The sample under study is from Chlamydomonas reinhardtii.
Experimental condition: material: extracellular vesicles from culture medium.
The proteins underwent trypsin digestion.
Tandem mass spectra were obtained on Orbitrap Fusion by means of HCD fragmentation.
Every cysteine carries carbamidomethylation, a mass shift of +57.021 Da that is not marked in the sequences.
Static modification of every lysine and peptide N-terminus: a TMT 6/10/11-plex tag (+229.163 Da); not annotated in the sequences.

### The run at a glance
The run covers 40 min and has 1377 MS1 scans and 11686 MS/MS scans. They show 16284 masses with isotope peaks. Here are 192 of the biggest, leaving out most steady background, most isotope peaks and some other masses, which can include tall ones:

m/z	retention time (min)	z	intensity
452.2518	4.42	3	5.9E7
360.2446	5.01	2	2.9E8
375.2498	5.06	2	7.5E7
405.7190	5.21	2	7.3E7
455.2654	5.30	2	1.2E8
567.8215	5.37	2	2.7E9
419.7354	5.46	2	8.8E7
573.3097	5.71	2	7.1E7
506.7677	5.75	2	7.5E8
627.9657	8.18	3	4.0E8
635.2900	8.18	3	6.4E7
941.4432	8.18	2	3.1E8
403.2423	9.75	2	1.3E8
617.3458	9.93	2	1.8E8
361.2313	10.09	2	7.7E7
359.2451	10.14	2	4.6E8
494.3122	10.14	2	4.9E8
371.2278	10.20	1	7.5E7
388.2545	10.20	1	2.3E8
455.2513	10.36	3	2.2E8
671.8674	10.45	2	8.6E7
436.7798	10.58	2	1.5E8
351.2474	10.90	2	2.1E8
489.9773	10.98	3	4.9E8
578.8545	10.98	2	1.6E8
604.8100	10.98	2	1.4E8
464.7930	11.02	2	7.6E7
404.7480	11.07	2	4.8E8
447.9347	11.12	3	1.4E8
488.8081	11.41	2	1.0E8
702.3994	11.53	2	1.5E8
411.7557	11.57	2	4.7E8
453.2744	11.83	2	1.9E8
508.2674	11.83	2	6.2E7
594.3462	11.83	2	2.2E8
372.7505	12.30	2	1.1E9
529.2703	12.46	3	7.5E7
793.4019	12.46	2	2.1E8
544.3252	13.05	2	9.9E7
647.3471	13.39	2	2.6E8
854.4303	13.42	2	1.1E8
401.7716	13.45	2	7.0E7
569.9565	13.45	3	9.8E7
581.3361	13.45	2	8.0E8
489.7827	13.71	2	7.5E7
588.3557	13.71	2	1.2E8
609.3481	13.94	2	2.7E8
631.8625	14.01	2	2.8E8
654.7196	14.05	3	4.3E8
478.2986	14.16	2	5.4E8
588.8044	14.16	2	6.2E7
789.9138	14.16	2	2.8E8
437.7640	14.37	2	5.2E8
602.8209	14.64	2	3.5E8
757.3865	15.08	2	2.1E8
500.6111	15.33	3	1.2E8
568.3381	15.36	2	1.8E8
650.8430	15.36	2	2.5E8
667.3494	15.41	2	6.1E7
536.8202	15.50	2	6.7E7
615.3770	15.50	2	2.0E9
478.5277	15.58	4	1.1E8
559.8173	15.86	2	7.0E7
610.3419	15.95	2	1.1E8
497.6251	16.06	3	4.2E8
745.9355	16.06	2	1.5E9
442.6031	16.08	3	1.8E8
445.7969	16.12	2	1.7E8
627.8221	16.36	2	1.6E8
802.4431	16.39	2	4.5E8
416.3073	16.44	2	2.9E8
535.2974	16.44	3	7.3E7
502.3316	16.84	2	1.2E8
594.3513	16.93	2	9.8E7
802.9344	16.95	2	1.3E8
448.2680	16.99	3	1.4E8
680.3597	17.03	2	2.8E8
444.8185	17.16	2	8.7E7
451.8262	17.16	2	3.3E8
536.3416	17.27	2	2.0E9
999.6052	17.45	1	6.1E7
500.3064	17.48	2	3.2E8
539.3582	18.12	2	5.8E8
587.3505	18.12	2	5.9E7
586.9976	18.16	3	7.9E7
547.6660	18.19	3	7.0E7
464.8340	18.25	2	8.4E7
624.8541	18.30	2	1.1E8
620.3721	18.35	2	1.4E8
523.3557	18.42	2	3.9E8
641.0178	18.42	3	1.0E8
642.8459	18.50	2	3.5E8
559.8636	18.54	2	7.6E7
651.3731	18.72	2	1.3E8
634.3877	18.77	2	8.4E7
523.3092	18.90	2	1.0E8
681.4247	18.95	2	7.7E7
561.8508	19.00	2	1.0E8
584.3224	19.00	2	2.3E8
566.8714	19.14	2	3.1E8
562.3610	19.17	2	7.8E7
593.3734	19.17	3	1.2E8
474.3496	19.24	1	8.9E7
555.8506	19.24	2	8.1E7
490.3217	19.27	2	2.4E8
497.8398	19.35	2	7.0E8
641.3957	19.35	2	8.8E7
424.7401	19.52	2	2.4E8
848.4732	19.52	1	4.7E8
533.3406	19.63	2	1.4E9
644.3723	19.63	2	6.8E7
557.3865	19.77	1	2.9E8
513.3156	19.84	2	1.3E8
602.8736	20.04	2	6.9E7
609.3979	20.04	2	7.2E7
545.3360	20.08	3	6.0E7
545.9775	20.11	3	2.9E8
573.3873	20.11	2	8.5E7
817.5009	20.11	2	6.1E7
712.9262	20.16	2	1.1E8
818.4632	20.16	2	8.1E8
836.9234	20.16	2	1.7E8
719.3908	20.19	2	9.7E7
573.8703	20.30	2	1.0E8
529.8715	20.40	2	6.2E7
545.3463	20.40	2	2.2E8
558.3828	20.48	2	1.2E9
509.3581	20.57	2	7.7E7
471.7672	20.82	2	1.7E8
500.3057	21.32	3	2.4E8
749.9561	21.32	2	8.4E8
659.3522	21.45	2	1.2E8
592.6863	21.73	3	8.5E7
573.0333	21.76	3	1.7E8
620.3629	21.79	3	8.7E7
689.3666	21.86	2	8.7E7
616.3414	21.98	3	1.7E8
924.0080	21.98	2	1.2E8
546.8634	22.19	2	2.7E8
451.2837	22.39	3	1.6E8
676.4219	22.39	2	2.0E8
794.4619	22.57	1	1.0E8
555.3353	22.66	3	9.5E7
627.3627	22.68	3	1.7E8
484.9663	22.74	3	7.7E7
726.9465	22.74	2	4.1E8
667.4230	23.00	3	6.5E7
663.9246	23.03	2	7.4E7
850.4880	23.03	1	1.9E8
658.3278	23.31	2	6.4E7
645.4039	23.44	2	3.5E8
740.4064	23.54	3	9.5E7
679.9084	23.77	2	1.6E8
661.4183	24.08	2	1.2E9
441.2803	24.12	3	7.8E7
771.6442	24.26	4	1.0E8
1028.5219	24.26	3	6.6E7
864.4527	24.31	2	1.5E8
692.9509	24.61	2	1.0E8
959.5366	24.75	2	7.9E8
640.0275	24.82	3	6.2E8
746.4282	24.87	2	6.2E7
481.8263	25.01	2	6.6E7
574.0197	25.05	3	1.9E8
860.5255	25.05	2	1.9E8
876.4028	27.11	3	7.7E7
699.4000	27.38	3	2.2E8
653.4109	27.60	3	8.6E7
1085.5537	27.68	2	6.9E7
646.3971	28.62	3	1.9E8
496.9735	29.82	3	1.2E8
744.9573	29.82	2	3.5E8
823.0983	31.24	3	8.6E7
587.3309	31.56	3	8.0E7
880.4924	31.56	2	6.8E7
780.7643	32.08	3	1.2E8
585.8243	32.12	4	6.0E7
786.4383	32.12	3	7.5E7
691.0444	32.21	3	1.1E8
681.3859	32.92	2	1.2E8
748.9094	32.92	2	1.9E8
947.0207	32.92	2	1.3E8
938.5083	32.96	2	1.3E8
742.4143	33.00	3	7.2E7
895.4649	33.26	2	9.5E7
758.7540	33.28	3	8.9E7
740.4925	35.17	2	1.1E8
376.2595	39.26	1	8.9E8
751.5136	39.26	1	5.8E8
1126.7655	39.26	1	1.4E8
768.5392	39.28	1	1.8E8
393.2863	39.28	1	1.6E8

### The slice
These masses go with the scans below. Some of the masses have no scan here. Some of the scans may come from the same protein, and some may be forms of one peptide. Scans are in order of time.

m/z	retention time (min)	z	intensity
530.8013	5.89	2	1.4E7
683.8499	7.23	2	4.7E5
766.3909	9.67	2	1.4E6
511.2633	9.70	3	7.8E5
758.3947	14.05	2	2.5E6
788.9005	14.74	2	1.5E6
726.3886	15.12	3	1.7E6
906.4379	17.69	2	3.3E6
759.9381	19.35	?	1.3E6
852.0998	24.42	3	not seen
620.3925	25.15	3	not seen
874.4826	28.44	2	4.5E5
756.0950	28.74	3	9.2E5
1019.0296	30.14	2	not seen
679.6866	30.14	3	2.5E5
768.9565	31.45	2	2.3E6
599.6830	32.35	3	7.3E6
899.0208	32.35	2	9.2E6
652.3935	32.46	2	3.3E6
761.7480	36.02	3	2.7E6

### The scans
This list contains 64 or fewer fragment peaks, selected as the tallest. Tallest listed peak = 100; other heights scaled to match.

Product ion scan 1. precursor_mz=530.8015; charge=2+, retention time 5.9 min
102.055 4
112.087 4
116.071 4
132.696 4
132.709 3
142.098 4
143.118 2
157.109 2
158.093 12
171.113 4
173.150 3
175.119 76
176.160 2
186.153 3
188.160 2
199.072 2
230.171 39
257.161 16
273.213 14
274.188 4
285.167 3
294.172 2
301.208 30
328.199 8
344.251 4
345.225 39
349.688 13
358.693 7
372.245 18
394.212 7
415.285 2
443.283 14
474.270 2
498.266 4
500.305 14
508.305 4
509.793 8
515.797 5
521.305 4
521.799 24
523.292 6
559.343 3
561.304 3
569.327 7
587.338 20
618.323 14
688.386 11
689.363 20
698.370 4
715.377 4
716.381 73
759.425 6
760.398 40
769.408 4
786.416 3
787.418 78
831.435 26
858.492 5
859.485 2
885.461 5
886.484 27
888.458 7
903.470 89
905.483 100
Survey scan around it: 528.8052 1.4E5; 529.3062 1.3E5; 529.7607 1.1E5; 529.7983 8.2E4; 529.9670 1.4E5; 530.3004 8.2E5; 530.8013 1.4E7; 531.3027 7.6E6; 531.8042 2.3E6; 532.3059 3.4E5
Ion assignments: 175.119 -> y1 +R, 274.188 -> y2 +V, 345.225 -> y3 +A, 474.270 -> y4 +E, 561.304 -> y5 +S, 618.323 -> y6 +G, 689.363 -> y7 +A, 760.398 -> y8 +A, 301.208 -> b1 +A, 372.245 -> b2 +A, 443.283 -> b3 +A, 500.305 -> b4 +G, 587.338 -> b5 +S, 716.381 -> b6 +E, 787.418 -> b7 +A, 886.484 -> b8 +V, 157.109 -> y1-H2O, 158.093 -> y1-NH3, 257.161 -> y2-NH3, 328.199 -> y3-NH3, 569.327 -> b5-H2O, 698.370 -> b6-H2O, 769.408 -> b7-H2O, 273.213 -> a1, 344.251 -> a2, 415.285 -> a3, 559.343 -> a5, 688.386 -> a6, 759.425 -> a7, 858.492 -> a8, 521.799 -> p-H2O^2, 143.118 -> internal-AV-CO, 171.113 -> internal-AV, 102.055 -> E immonium, 112.087 -> R-NH3 immonium, 230.171 -> whole tag
Interpretation: AAAGSEAVR
Match confidence: 0.99
Not ruled out: none found

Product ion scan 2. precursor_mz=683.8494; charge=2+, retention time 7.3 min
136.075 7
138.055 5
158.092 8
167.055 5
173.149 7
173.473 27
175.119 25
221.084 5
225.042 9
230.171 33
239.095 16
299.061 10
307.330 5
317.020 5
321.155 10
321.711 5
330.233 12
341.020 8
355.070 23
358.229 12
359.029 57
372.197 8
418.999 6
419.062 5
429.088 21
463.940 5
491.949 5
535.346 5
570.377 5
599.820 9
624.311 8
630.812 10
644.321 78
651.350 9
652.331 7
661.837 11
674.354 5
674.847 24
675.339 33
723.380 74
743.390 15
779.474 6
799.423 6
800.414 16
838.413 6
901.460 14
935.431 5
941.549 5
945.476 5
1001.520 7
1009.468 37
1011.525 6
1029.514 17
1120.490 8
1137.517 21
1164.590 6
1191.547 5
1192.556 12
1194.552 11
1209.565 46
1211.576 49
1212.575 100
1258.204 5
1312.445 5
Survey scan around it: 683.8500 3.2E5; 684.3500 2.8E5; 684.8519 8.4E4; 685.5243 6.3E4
Ion assignments: 175.119 -> y1 +R, 624.311 -> y5, 723.380 -> y6 +V, 838.413 -> y7 +D, 1009.468 -> y9 +GN, 358.229 -> b1 +Q, 644.321 -> b4 +GND, 743.390 -> b5 +V, 800.414 -> b6 +G, 901.460 -> b7 +T, 1029.514 -> b8 +Q, 158.092 -> y1-NH3, 321.155 -> y2-NH3, 935.431 -> y8-NH3, 330.233 -> a1, 1001.520 -> a8, 674.847 -> p-H2O^2, 675.339 -> p-NH3^2, 136.075 -> Y immonium, 230.171 -> whole tag
Interpretation: QGNDVGTQYR
Match confidence: 0.99
Not ruled out: none found

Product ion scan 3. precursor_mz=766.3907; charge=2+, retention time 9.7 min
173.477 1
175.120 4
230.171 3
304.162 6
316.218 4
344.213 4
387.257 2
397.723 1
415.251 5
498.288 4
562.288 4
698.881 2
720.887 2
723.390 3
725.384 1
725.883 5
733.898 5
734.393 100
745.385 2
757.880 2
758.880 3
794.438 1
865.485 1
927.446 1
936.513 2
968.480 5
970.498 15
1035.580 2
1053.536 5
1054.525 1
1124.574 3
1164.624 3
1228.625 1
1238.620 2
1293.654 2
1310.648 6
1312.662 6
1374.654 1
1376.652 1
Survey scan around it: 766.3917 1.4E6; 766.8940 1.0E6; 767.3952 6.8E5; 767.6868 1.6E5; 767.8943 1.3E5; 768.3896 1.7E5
Ion assignments: 175.120 -> y1 +R, 304.162 -> y2 +E, 745.385 -> y7, 970.498 -> y10 +PGA, 344.213 -> b1 +N, 415.251 -> b2 +A, 562.288 -> b3 +M(ox), 1228.625 -> b11, 1053.536 -> y11-CH4SO, 1124.574 -> y12-CH4SO, 498.288 -> b3-CH4SO, 794.438 -> b7-CH4SO, 936.513 -> b9-CH4SO, 1035.580 -> b10-CH4SO, 1164.624 -> b11-CH4SO, 316.218 -> a1, 387.257 -> a2, 734.393 -> p-CH4SO^2, 757.880 -> p-NH3^2, 230.171 -> whole tag
Interpretation: NAM(ox)PGAAAAVEER
Match confidence: 0.99
Not ruled out: none found

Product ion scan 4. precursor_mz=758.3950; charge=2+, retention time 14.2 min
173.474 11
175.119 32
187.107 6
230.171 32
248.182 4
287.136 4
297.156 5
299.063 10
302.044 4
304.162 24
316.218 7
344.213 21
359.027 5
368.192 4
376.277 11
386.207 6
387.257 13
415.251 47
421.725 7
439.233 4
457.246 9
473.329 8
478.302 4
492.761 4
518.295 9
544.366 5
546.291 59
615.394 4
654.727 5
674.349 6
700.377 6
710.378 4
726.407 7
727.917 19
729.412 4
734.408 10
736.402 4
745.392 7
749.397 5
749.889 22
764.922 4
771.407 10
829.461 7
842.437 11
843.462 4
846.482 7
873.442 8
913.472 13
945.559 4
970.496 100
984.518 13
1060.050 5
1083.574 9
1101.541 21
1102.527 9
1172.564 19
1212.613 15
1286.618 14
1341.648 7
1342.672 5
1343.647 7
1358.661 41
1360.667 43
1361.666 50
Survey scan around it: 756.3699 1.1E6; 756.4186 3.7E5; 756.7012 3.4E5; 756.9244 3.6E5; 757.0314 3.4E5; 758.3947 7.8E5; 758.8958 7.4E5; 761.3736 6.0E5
Relative to scan 3, this peptide measures about 15.99 Da lighter. Recurring here: scan 3's b1, b2, y1, y2, y7 and y10. Moved by the same mass: scan 3's b3 to 546.291, b11 to 1212.613.
Ion assignments: 175.119 -> y1 +R, 304.162 -> y2 +E, 674.349 -> y6, 745.392 -> y7 +A, 873.442 -> y9 +GA, 970.496 -> y10 +P, 1101.541 -> y11 +M, 1172.564 -> y12 +A, 344.213 -> b1 +N, 415.251 -> b2 +A, 546.291 -> b3 +M, 700.377 -> b5 +PG, 771.407 -> b6 +A, 842.437 -> b7 +A, 913.472 -> b8 +A, 984.518 -> b9 +A, 1083.574 -> b10 +V, 1212.613 -> b11 +E, 1341.648 -> b12 +E, 287.136 -> y2-NH3, 316.218 -> a1, 387.257 -> a2, 518.295 -> a3, 749.397 -> p-H2O^2, 749.889 -> p-NH3^2, 297.156 -> internal-PGAA, 368.192 -> internal-PGAAA, 439.233 -> internal-PGAAAA, 230.171 -> whole tag
Interpretation: NAMPGAAAAVEER
Match confidence: 0.99
Not ruled out: none found

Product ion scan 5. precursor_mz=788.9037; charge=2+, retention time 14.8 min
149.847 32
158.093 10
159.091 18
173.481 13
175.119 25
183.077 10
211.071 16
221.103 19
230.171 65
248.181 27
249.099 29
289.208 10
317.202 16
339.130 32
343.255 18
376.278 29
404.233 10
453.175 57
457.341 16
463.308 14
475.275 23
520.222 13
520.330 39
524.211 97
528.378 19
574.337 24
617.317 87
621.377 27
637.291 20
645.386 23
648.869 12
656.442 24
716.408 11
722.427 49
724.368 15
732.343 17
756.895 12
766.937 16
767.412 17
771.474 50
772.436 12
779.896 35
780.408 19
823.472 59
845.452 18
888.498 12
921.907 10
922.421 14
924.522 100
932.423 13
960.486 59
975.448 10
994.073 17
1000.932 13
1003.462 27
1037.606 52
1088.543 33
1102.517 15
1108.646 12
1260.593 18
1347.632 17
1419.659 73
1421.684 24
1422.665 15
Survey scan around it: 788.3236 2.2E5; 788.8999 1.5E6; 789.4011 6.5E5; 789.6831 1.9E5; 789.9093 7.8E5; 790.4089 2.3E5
Ion assignments: 175.119 -> y1 +R, 617.317 -> y6, 732.343 -> y7 +D, 932.423 -> y9 +AE, 1003.462 -> y10 +A, 1102.517 -> y11 +V, 1260.593 -> y13 +SA, 317.202 -> b1 +S, 404.233 -> b2 +S, 475.275 -> b3 +A, 574.337 -> b4 +V, 645.386 -> b5 +A, 716.408 -> b6 +A, 845.452 -> b7 +E, 960.486 -> b8 +D, 1088.543 -> b10 +AG, 158.093 -> y1-NH3, 289.208 -> a1, 779.896 -> p-H2O^2, 159.091 -> W immonium, 230.171 -> whole tag
Interpretation: SSAVAAEDAGWAGR
Match confidence: 0.99
Not ruled out: none found

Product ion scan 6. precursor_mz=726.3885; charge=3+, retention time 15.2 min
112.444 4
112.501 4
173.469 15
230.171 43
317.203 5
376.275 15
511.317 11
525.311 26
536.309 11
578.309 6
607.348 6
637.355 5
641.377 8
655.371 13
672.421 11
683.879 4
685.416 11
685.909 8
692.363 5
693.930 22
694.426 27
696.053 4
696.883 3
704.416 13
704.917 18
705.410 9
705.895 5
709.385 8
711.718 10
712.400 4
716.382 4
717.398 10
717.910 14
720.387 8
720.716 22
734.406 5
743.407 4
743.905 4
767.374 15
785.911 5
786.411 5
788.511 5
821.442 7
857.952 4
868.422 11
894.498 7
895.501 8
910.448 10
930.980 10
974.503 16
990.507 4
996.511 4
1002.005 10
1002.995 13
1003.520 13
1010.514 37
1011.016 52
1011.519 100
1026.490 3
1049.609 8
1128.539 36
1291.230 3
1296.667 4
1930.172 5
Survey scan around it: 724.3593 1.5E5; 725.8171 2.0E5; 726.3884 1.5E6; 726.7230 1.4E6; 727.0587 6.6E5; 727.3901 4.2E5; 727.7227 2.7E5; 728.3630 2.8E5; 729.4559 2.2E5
Ion assignments: 376.275 -> y1 +K, 536.309 -> y2 +C, 607.348 -> y3 +A, 767.374 -> y4 +C, 868.422 -> y5 +T, 1128.539 -> y7 +PY, 743.407 -> y8^2 +K, 930.980 -> y11^2 +FNN, 317.203 -> b1 +S, 578.309 -> b3 +FN, 692.363 -> b4 +N, 1049.609 -> b5 +K, 525.311 -> b5^2, 655.371 -> b7^2 +PY, 705.895 -> b8^2 +T, 785.911 -> b9^2 +C, 821.442 -> b10^2 +A, 734.406 -> y8-H2O^2, 696.883 -> b8-H2O^2, 720.387 -> p-H2O^3, 720.716 -> p-NH3^3, 230.171 -> whole tag, 743.905 -> y8^2 13C, 786.411 -> b9^2 13C
Interpretation: SFNNKPYTCACK
Match confidence: 0.99
Not ruled out: none found

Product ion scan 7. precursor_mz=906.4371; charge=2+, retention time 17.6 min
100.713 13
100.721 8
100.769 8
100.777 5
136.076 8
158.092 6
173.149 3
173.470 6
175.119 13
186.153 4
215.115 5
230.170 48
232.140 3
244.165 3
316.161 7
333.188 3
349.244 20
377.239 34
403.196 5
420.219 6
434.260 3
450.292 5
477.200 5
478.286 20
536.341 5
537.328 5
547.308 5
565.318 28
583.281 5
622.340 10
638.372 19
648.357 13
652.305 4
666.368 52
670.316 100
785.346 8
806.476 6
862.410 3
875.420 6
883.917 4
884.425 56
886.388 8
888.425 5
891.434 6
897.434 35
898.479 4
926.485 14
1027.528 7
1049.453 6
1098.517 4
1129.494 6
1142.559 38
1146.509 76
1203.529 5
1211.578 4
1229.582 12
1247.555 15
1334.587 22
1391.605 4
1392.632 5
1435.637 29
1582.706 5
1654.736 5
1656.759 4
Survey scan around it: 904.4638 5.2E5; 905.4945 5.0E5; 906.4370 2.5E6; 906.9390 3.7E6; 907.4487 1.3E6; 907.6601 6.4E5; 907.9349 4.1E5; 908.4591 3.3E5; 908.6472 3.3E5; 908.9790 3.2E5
Ion assignments: 175.119 -> y1 +R, 232.140 -> y2 +G, 333.188 -> y3 +T, 420.219 -> y4 +S, 583.281 -> y5 +Y, 670.316 -> y6 +S, 785.346 -> y7 +D, 886.388 -> y8 +T, 1049.453 -> y9 +Y, 1146.509 -> y10 +P, 1247.555 -> y11 +T, 1334.587 -> y12 +S, 1435.637 -> y13 +T, 377.239 -> b1 +F, 478.286 -> b2 +T, 565.318 -> b3 +S, 666.368 -> b4 +T, 926.485 -> b6 +PY, 1027.528 -> b7 +T, 1142.559 -> b8 +D, 1229.582 -> b9 +S, 158.092 -> y1-NH3, 215.115 -> y2-NH3, 316.161 -> y3-NH3, 403.196 -> y4-NH3, 652.305 -> y6-H2O, 547.308 -> b3-H2O, 648.357 -> b4-H2O, 1211.578 -> b9-H2O, 349.244 -> a1, 450.292 -> a2, 537.328 -> a3, 638.372 -> a4, 897.434 -> p-H2O^2, 477.200 -> internal-PYTD, 136.076 -> Y immonium, 230.170 -> whole tag
Interpretation: FTSTPYTDSYSTGR
Match confidence: 0.99
Not ruled out: none found

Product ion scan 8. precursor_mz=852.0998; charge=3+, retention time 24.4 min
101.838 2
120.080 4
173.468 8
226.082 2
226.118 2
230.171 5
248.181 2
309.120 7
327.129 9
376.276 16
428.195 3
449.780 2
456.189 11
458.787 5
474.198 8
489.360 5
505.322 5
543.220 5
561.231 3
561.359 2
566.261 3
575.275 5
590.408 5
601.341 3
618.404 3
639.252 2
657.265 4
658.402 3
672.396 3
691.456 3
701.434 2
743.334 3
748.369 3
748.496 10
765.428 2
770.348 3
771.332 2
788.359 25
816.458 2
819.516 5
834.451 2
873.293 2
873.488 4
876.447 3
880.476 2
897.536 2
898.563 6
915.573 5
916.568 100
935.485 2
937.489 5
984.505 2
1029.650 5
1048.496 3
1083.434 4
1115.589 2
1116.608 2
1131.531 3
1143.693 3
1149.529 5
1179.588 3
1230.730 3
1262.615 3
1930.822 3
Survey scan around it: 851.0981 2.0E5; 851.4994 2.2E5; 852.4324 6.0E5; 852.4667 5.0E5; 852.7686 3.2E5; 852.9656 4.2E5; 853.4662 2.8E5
Ion assignments: 376.276 -> y1 +K, 505.322 -> y2 +E, 618.404 -> y3 +L, 765.428 -> y4 +M(ox), 880.476 -> y5 +D, 937.489 -> y6 +G, 1179.588 -> y8 +NQ, 601.341 -> b3 +EEL, 748.369 -> b4 +M(ox), 876.447 -> b5 +Q, 1048.496 -> b7 +GD, 1149.529 -> b8 +T, 1262.615 -> b9 +I, 873.488 -> y6-CH4SO, 1115.589 -> y8-CH4SO, 1131.531 -> b8-H2O, 230.171 -> whole tag
Interpretation: EELM(ox)QGDTILNQGDM(ox)LEK
Match confidence: 0.99
Not ruled out: none found

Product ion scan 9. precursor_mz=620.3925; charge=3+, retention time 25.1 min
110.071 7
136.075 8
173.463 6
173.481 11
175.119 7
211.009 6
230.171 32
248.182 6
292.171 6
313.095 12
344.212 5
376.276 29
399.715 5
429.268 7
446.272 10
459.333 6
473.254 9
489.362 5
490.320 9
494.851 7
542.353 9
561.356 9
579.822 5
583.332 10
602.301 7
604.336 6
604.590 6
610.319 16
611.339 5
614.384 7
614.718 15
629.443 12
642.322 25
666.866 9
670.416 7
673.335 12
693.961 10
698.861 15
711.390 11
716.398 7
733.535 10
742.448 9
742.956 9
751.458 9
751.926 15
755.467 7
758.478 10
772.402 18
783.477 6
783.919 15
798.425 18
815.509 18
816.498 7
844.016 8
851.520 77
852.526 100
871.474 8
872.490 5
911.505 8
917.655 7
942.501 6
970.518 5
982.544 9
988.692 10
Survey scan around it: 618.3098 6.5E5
Ion assignments: 376.276 -> y1 +K, 733.535 -> y2 +K, 917.655 -> y4 +AL, 459.333 -> y4^2, 988.692 -> y5 +A, 494.851 -> y5^2, 629.443 -> y8^2 +AVV, 693.961 -> y9^2 +E, 758.478 -> y10^2 +E, 344.212 -> b1 +N, 473.254 -> b2 +E, 602.301 -> b3 +E, 673.335 -> b4 +A, 772.402 -> b5 +V, 871.474 -> b6 +V, 942.501 -> b7 +A, 742.448 -> b10^2 +ALK, 614.384 -> p-H2O^3, 614.718 -> p-NH3^3, 230.171 -> whole tag, 742.956 -> b10^2 13C
Interpretation: NEEAVVAALKK
Match confidence: 0.99
Not ruled out: none found

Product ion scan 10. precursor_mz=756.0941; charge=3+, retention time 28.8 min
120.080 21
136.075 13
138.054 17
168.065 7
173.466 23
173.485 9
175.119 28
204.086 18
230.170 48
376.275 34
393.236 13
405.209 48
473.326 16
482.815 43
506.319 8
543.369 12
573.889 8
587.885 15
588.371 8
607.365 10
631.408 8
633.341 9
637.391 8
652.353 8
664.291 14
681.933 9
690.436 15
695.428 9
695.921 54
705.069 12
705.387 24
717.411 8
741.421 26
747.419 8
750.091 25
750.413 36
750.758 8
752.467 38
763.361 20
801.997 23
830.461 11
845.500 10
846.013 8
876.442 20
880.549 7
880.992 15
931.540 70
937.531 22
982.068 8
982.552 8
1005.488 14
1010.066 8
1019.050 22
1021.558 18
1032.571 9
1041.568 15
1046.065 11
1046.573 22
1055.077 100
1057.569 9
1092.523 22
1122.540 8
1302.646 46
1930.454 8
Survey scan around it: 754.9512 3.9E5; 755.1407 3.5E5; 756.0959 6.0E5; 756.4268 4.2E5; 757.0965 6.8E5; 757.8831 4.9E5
Ion assignments: 175.119 -> y1 +R, 405.209 -> y3 +TE, 664.291 -> y6 +SGD, 763.361 -> y7 +V, 876.442 -> y8 +I, 1005.488 -> y9 +E, 1092.523 -> y10 +S, 1302.646 -> y12 +PL, 830.461 -> y13^2 +K, 880.992 -> y14^2 +T, 937.531 -> y15^2 +L, 393.236 -> b1 +Y, 506.319 -> b2 +L, 607.365 -> b3 +T, 482.815 -> b4^2 +K, 587.885 -> b6^2 +PL, 631.408 -> b7^2 +S, 695.921 -> b8^2 +E, 752.467 -> b9^2 +I, 801.997 -> b10^2 +V, 845.500 -> b11^2 +S, 931.540 -> b13^2 +GD, 982.068 -> b14^2 +T, 1046.573 -> b15^2 +E, 750.091 -> p-H2O^3, 750.413 -> p-NH3^3, 136.075 -> Y immonium, 230.170 -> whole tag
Interpretation: YLTKPLSEIVSGDTER
Match confidence: 0.99
Not ruled out: none found

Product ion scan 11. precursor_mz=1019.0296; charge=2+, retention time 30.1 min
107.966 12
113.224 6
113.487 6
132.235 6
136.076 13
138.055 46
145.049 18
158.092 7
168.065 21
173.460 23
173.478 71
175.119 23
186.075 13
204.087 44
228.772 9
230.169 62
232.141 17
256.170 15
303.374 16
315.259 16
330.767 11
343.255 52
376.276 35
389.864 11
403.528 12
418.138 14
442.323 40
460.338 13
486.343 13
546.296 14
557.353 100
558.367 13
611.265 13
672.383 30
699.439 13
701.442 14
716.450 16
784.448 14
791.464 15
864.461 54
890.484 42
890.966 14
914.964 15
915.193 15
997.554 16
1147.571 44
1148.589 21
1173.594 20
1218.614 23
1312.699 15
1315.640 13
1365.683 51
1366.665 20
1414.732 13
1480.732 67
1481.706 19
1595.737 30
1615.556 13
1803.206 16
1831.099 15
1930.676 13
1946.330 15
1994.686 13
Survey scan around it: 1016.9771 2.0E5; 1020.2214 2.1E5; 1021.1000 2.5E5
Ion assignments: 175.119 -> y1 +R, 232.141 -> y2 +G, 864.461 -> y8, 1147.571 -> y11 +PAD, 1218.614 -> y12 +A, 1365.683 -> y13 +F, 1595.737 -> y15 +N(deam)D, 343.255 -> b1 +L, 442.323 -> b2 +V, 557.353 -> b3 +N(deam), 672.383 -> b4 +D, 890.484 -> b6 +FA, 1173.594 -> b9 +PAD, 1414.732 -> b12 +AAV, 158.092 -> y1-NH3, 315.259 -> a1, 136.076 -> Y immonium, 230.169 -> whole tag
Interpretation: LVN(deam)DFAPADAAVVYEGR
Match confidence: 0.99
Not ruled out: none found

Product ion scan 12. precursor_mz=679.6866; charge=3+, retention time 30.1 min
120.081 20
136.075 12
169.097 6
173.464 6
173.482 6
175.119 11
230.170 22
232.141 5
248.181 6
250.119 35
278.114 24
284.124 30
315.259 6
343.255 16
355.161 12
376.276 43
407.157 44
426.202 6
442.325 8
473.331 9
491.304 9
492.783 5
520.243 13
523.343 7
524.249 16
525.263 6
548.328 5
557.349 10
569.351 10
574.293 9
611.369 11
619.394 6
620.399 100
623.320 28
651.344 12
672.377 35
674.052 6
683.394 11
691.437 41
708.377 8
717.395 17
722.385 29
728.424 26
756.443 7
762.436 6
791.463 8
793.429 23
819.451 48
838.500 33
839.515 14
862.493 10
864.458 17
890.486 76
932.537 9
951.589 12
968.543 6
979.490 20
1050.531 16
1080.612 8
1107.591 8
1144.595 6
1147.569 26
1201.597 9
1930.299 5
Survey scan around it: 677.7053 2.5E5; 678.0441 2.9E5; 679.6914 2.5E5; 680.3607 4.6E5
The same neutral mass as scan 11, in a different charge state and at about the same time. Shared peaks include scan 11's b2, b3, b4, b6, y1, y2, y8 and y11.
Ion assignments: 175.119 -> y1 +R, 232.141 -> y2 +G, 524.249 -> y4 +YE, 623.320 -> y5 +V, 722.385 -> y6 +V, 793.429 -> y7 +A, 864.458 -> y8 +A, 979.490 -> y9 +D, 1050.531 -> y10 +A, 1147.569 -> y11 +P, 574.293 -> y11^2, 343.255 -> b1 +L, 442.325 -> b2 +V, 557.349 -> b3 +N(deam), 672.377 -> b4 +D, 819.451 -> b5 +F, 890.486 -> b6 +A, 1201.597 -> y12-NH3, 315.259 -> a1, 862.493 -> a6, 284.124 -> internal-PAD, 355.161 -> internal-APAD, 426.202 -> internal-PADAA, 120.081 -> F immonium, 136.075 -> Y immonium, 230.170 -> whole tag
Interpretation: LVN(deam)DFAPADAAVVYEGR
Match confidence: 0.99
Not ruled out: none found

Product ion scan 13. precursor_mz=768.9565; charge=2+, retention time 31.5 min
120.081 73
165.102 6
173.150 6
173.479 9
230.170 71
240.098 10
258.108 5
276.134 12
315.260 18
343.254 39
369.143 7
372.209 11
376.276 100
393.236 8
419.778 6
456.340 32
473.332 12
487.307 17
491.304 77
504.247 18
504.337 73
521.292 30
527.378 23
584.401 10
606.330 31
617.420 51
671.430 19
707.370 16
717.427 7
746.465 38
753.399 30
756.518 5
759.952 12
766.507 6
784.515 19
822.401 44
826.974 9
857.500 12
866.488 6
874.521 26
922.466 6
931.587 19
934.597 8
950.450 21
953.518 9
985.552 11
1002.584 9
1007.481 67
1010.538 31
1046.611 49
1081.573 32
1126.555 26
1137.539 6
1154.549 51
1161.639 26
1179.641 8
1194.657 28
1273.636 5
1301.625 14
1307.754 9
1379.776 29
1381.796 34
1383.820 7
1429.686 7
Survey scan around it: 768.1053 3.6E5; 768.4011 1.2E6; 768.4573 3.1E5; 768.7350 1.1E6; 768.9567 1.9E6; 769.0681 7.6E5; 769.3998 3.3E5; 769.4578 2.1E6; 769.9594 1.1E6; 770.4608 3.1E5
Ion assignments: 376.276 -> y1 +K, 491.304 -> y2 +D, 606.330 -> y3 +N(deam), 753.399 -> y4 +F, 866.488 -> y5 +I, 953.518 -> y6 +S, 1010.538 -> y7 +G, 1081.573 -> y8 +A, 1194.657 -> y9 +L, 343.254 -> b1 +L, 456.340 -> b2 +L, 527.378 -> b3 +A, 584.401 -> b4 +G, 671.430 -> b5 +S, 784.515 -> b6 +I, 931.587 -> b7 +F, 1046.611 -> b8 +N(deam), 1161.639 -> b9 +D, 766.507 -> b6-H2O, 315.260 -> a1, 756.518 -> a6, 759.952 -> p-H2O^2, 120.081 -> F immonium, 230.170 -> whole tag
Interpretation: LLAGSIFN(deam)DK
Match confidence: 0.99
Not ruled out: none found

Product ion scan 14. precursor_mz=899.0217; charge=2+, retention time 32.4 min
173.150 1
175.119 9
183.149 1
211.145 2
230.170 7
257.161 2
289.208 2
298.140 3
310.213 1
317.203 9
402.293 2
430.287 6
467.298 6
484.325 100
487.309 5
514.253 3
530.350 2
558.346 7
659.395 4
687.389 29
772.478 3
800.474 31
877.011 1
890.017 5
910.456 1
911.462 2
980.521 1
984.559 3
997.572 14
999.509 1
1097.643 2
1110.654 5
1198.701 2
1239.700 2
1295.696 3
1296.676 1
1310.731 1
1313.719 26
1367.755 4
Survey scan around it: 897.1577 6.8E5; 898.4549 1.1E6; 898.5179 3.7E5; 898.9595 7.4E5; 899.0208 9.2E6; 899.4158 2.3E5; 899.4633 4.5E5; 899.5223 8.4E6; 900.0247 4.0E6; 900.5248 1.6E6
Ion assignments: 175.119 -> y1 +R, 484.325 -> y4 +PLV, 997.572 -> y9, 1110.654 -> y10 +L, 1239.700 -> y11 +E, 1310.731 -> y12 +A, 1367.755 -> y13 +G, 317.203 -> b1 +S, 430.287 -> b2 +L, 487.309 -> b3 +G, 558.346 -> b4 +A, 687.389 -> b5 +E, 800.474 -> b6 +L, 984.559 -> b8 +PS, 1097.643 -> b9 +L, 1198.701 -> b10 +T, 1313.719 -> b11 +D, 257.161 -> y2-NH3, 467.298 -> y4-NH3, 1295.696 -> b11-H2O, 289.208 -> a1, 402.293 -> a2, 530.350 -> a4, 659.395 -> a5, 772.478 -> a6, 890.017 -> p-H2O^2, 183.149 -> internal-LP-CO, 211.145 -> internal-LP, 310.213 -> internal-PLV, 514.253 -> internal-PSLTD, 230.170 -> whole tag
Interpretation: SLGAELPSLTDPLVR
Match confidence: 0.99
Not ruled out: none found

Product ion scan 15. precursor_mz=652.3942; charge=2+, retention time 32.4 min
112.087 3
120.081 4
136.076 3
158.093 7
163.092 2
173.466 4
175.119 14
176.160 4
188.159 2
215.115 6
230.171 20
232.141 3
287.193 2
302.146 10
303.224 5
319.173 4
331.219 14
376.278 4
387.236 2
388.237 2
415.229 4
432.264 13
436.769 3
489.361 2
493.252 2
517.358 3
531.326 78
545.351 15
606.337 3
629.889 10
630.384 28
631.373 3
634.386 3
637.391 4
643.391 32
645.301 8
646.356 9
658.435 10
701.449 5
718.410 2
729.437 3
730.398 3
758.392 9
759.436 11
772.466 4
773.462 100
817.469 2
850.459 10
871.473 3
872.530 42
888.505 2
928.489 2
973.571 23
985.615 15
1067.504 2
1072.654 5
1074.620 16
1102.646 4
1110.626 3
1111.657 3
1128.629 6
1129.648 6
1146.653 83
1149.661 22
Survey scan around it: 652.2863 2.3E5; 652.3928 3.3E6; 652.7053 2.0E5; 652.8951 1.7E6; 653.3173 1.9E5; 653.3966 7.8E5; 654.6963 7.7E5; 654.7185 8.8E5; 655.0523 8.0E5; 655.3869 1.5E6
Ion assignments: 175.119 -> y1 +R, 232.141 -> y2 +G, 319.173 -> y3 +S, 531.326 -> y5 +VL, 646.356 -> y6 +D, 759.436 -> y7 +L, 436.769 -> y8^2 +L, 973.571 -> y9 +T, 331.219 -> b1 +T, 432.264 -> b2 +T, 545.351 -> b3 +L, 658.435 -> b4 +L, 773.462 -> b5 +D, 872.530 -> b6 +V, 985.615 -> b7 +L, 1072.654 -> b8 +S, 158.093 -> y1-NH3, 215.115 -> y2-NH3, 302.146 -> y3-NH3, 415.229 -> y4-NH3, 1111.657 -> b9-H2O, 303.224 -> a1, 517.358 -> a3, 643.391 -> p-H2O^2, 112.087 -> R-NH3 immonium, 230.171 -> whole tag
Interpretation: TTLLDVLSGR
Match confidence: 0.99
Not ruled out: none found

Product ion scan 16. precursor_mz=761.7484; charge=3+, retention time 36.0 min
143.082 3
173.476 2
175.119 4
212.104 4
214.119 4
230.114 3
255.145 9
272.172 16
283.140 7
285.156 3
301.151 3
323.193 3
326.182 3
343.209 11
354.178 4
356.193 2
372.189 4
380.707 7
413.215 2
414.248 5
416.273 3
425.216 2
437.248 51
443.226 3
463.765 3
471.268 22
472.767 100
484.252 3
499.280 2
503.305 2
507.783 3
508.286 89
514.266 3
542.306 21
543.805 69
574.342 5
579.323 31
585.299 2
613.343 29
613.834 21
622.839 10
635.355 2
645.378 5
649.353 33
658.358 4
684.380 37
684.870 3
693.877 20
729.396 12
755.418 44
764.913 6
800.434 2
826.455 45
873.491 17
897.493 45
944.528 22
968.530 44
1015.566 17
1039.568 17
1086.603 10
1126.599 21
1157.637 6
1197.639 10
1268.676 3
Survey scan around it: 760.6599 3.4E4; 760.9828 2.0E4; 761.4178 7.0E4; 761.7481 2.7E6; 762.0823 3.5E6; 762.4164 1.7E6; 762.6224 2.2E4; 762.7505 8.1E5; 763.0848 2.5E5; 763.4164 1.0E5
Ion assignments: 175.119 -> y1 +R, 272.172 -> y2 +P, 343.209 -> y3 +A, 414.248 -> y4 +A, 471.268 -> y5 +G, 542.306 -> y6 +A, 613.343 -> y7 +A, 684.380 -> y8 +A, 755.418 -> y9 +A, 826.455 -> y10 +A, 897.493 -> y11 +A, 968.530 -> y12 +A, 1039.568 -> y13 +A, 1126.599 -> y14 +S, 1197.639 -> y15 +A, 1268.676 -> y16 +A, 416.273 -> b2 +SV, 503.305 -> b3 +S, 574.342 -> b4 +A, 645.378 -> b5 +A, 873.491 -> b7 +DL, 944.528 -> b8 +A, 1015.566 -> b9 +A, 1086.603 -> b10 +A, 1157.637 -> b11 +A, 255.145 -> y2-NH3, 326.182 -> y3-NH3, 143.082 -> internal-AA, 212.104 -> internal-SAA-H2O, 214.119 -> internal-AAA, 230.114 -> internal-SAA, 285.156 -> internal-AAAA, 301.151 -> internal-AAAS
Interpretation: SVSAADLAAAASAAAAAAAAGAAPR
Match confidence: 0.99
Not ruled out: none found

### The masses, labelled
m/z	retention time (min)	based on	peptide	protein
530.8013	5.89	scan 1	AAAGSEAVR	CPKG1
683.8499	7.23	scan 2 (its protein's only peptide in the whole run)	QGNDVGTQYR	peptidylprolyl isomerase (A0A2K3E5I4) (rests on one peptide)
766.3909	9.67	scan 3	NAM(ox)PGAAAAVEER	CPKG1
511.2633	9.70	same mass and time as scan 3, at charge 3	NAM(ox)PGAAAAVEER	CPKG1
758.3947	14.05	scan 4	NAMPGAAAAVEER	CPKG1
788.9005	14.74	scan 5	SSAVAAEDAGWAGR	ABC transporter domain-containing protein (A0A2K3CSF0)
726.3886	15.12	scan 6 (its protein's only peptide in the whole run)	SFNNKPYTCACK	Uncharacterized protein (A8J064) (rests on one peptide)
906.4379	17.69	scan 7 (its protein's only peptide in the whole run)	FTSTPYTDSYSTGR	SCP domain-containing protein (A0A2K3DP73) (rests on one peptide)
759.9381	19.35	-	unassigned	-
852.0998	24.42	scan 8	EELM(ox)QGDTILNQGDM(ox)LEK	CPKG1
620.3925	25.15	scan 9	NEEAVVAALKK	CPKG1
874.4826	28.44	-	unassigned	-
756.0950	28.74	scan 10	YLTKPLSEIVSGDTER	Histone deacetylase interacting domain-containing protein (A0A2K3DXQ9)
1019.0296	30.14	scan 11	LVN(deam)DFAPADAAVVYEGR	Chitinase (A0A2K3DBP7)
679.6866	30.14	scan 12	LVN(deam)DFAPADAAVVYEGR	Chitinase (A0A2K3DBP7)
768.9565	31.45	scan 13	LLAGSIFN(deam)DK	CPKG1
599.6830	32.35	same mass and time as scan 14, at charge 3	SLGAELPSLTDPLVR	Chitinase (A0A2K3DBP7)
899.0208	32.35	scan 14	SLGAELPSLTDPLVR	Chitinase (A0A2K3DBP7)
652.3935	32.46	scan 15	TTLLDVLSGR	ABC transporter domain-containing protein (A0A2K3CSF0)
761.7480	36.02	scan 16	SVSAADLAAAASAAAAAAAAGAAPR	Chitinase (A0A2K3DBP7)

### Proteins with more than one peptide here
- Scans 1, 3, 4, 8, 9 and 13: 5 peptides of cGMP-dependent protein kinase (CPKG1, Q695H0). These scans cover residues 94-102, 447-464, 541-551, 628-637 and 681-693 of its 1027 residues.
- Scans 5 and 15: 2 peptides of ABC transporter domain-containing protein (CHLRE_16g693203v5, A0A2K3CSF0). These scans cover residues 369-378 and 1546-1559 of its 1868 residues.
- Scans 11, 12, 14 and 16: 3 peptides of Chitinase (CHLRE_10g458350v5, A0A2K3DBP7). These scans cover residues 34-50, 269-293 and 1543-1557 of its 9051 residues.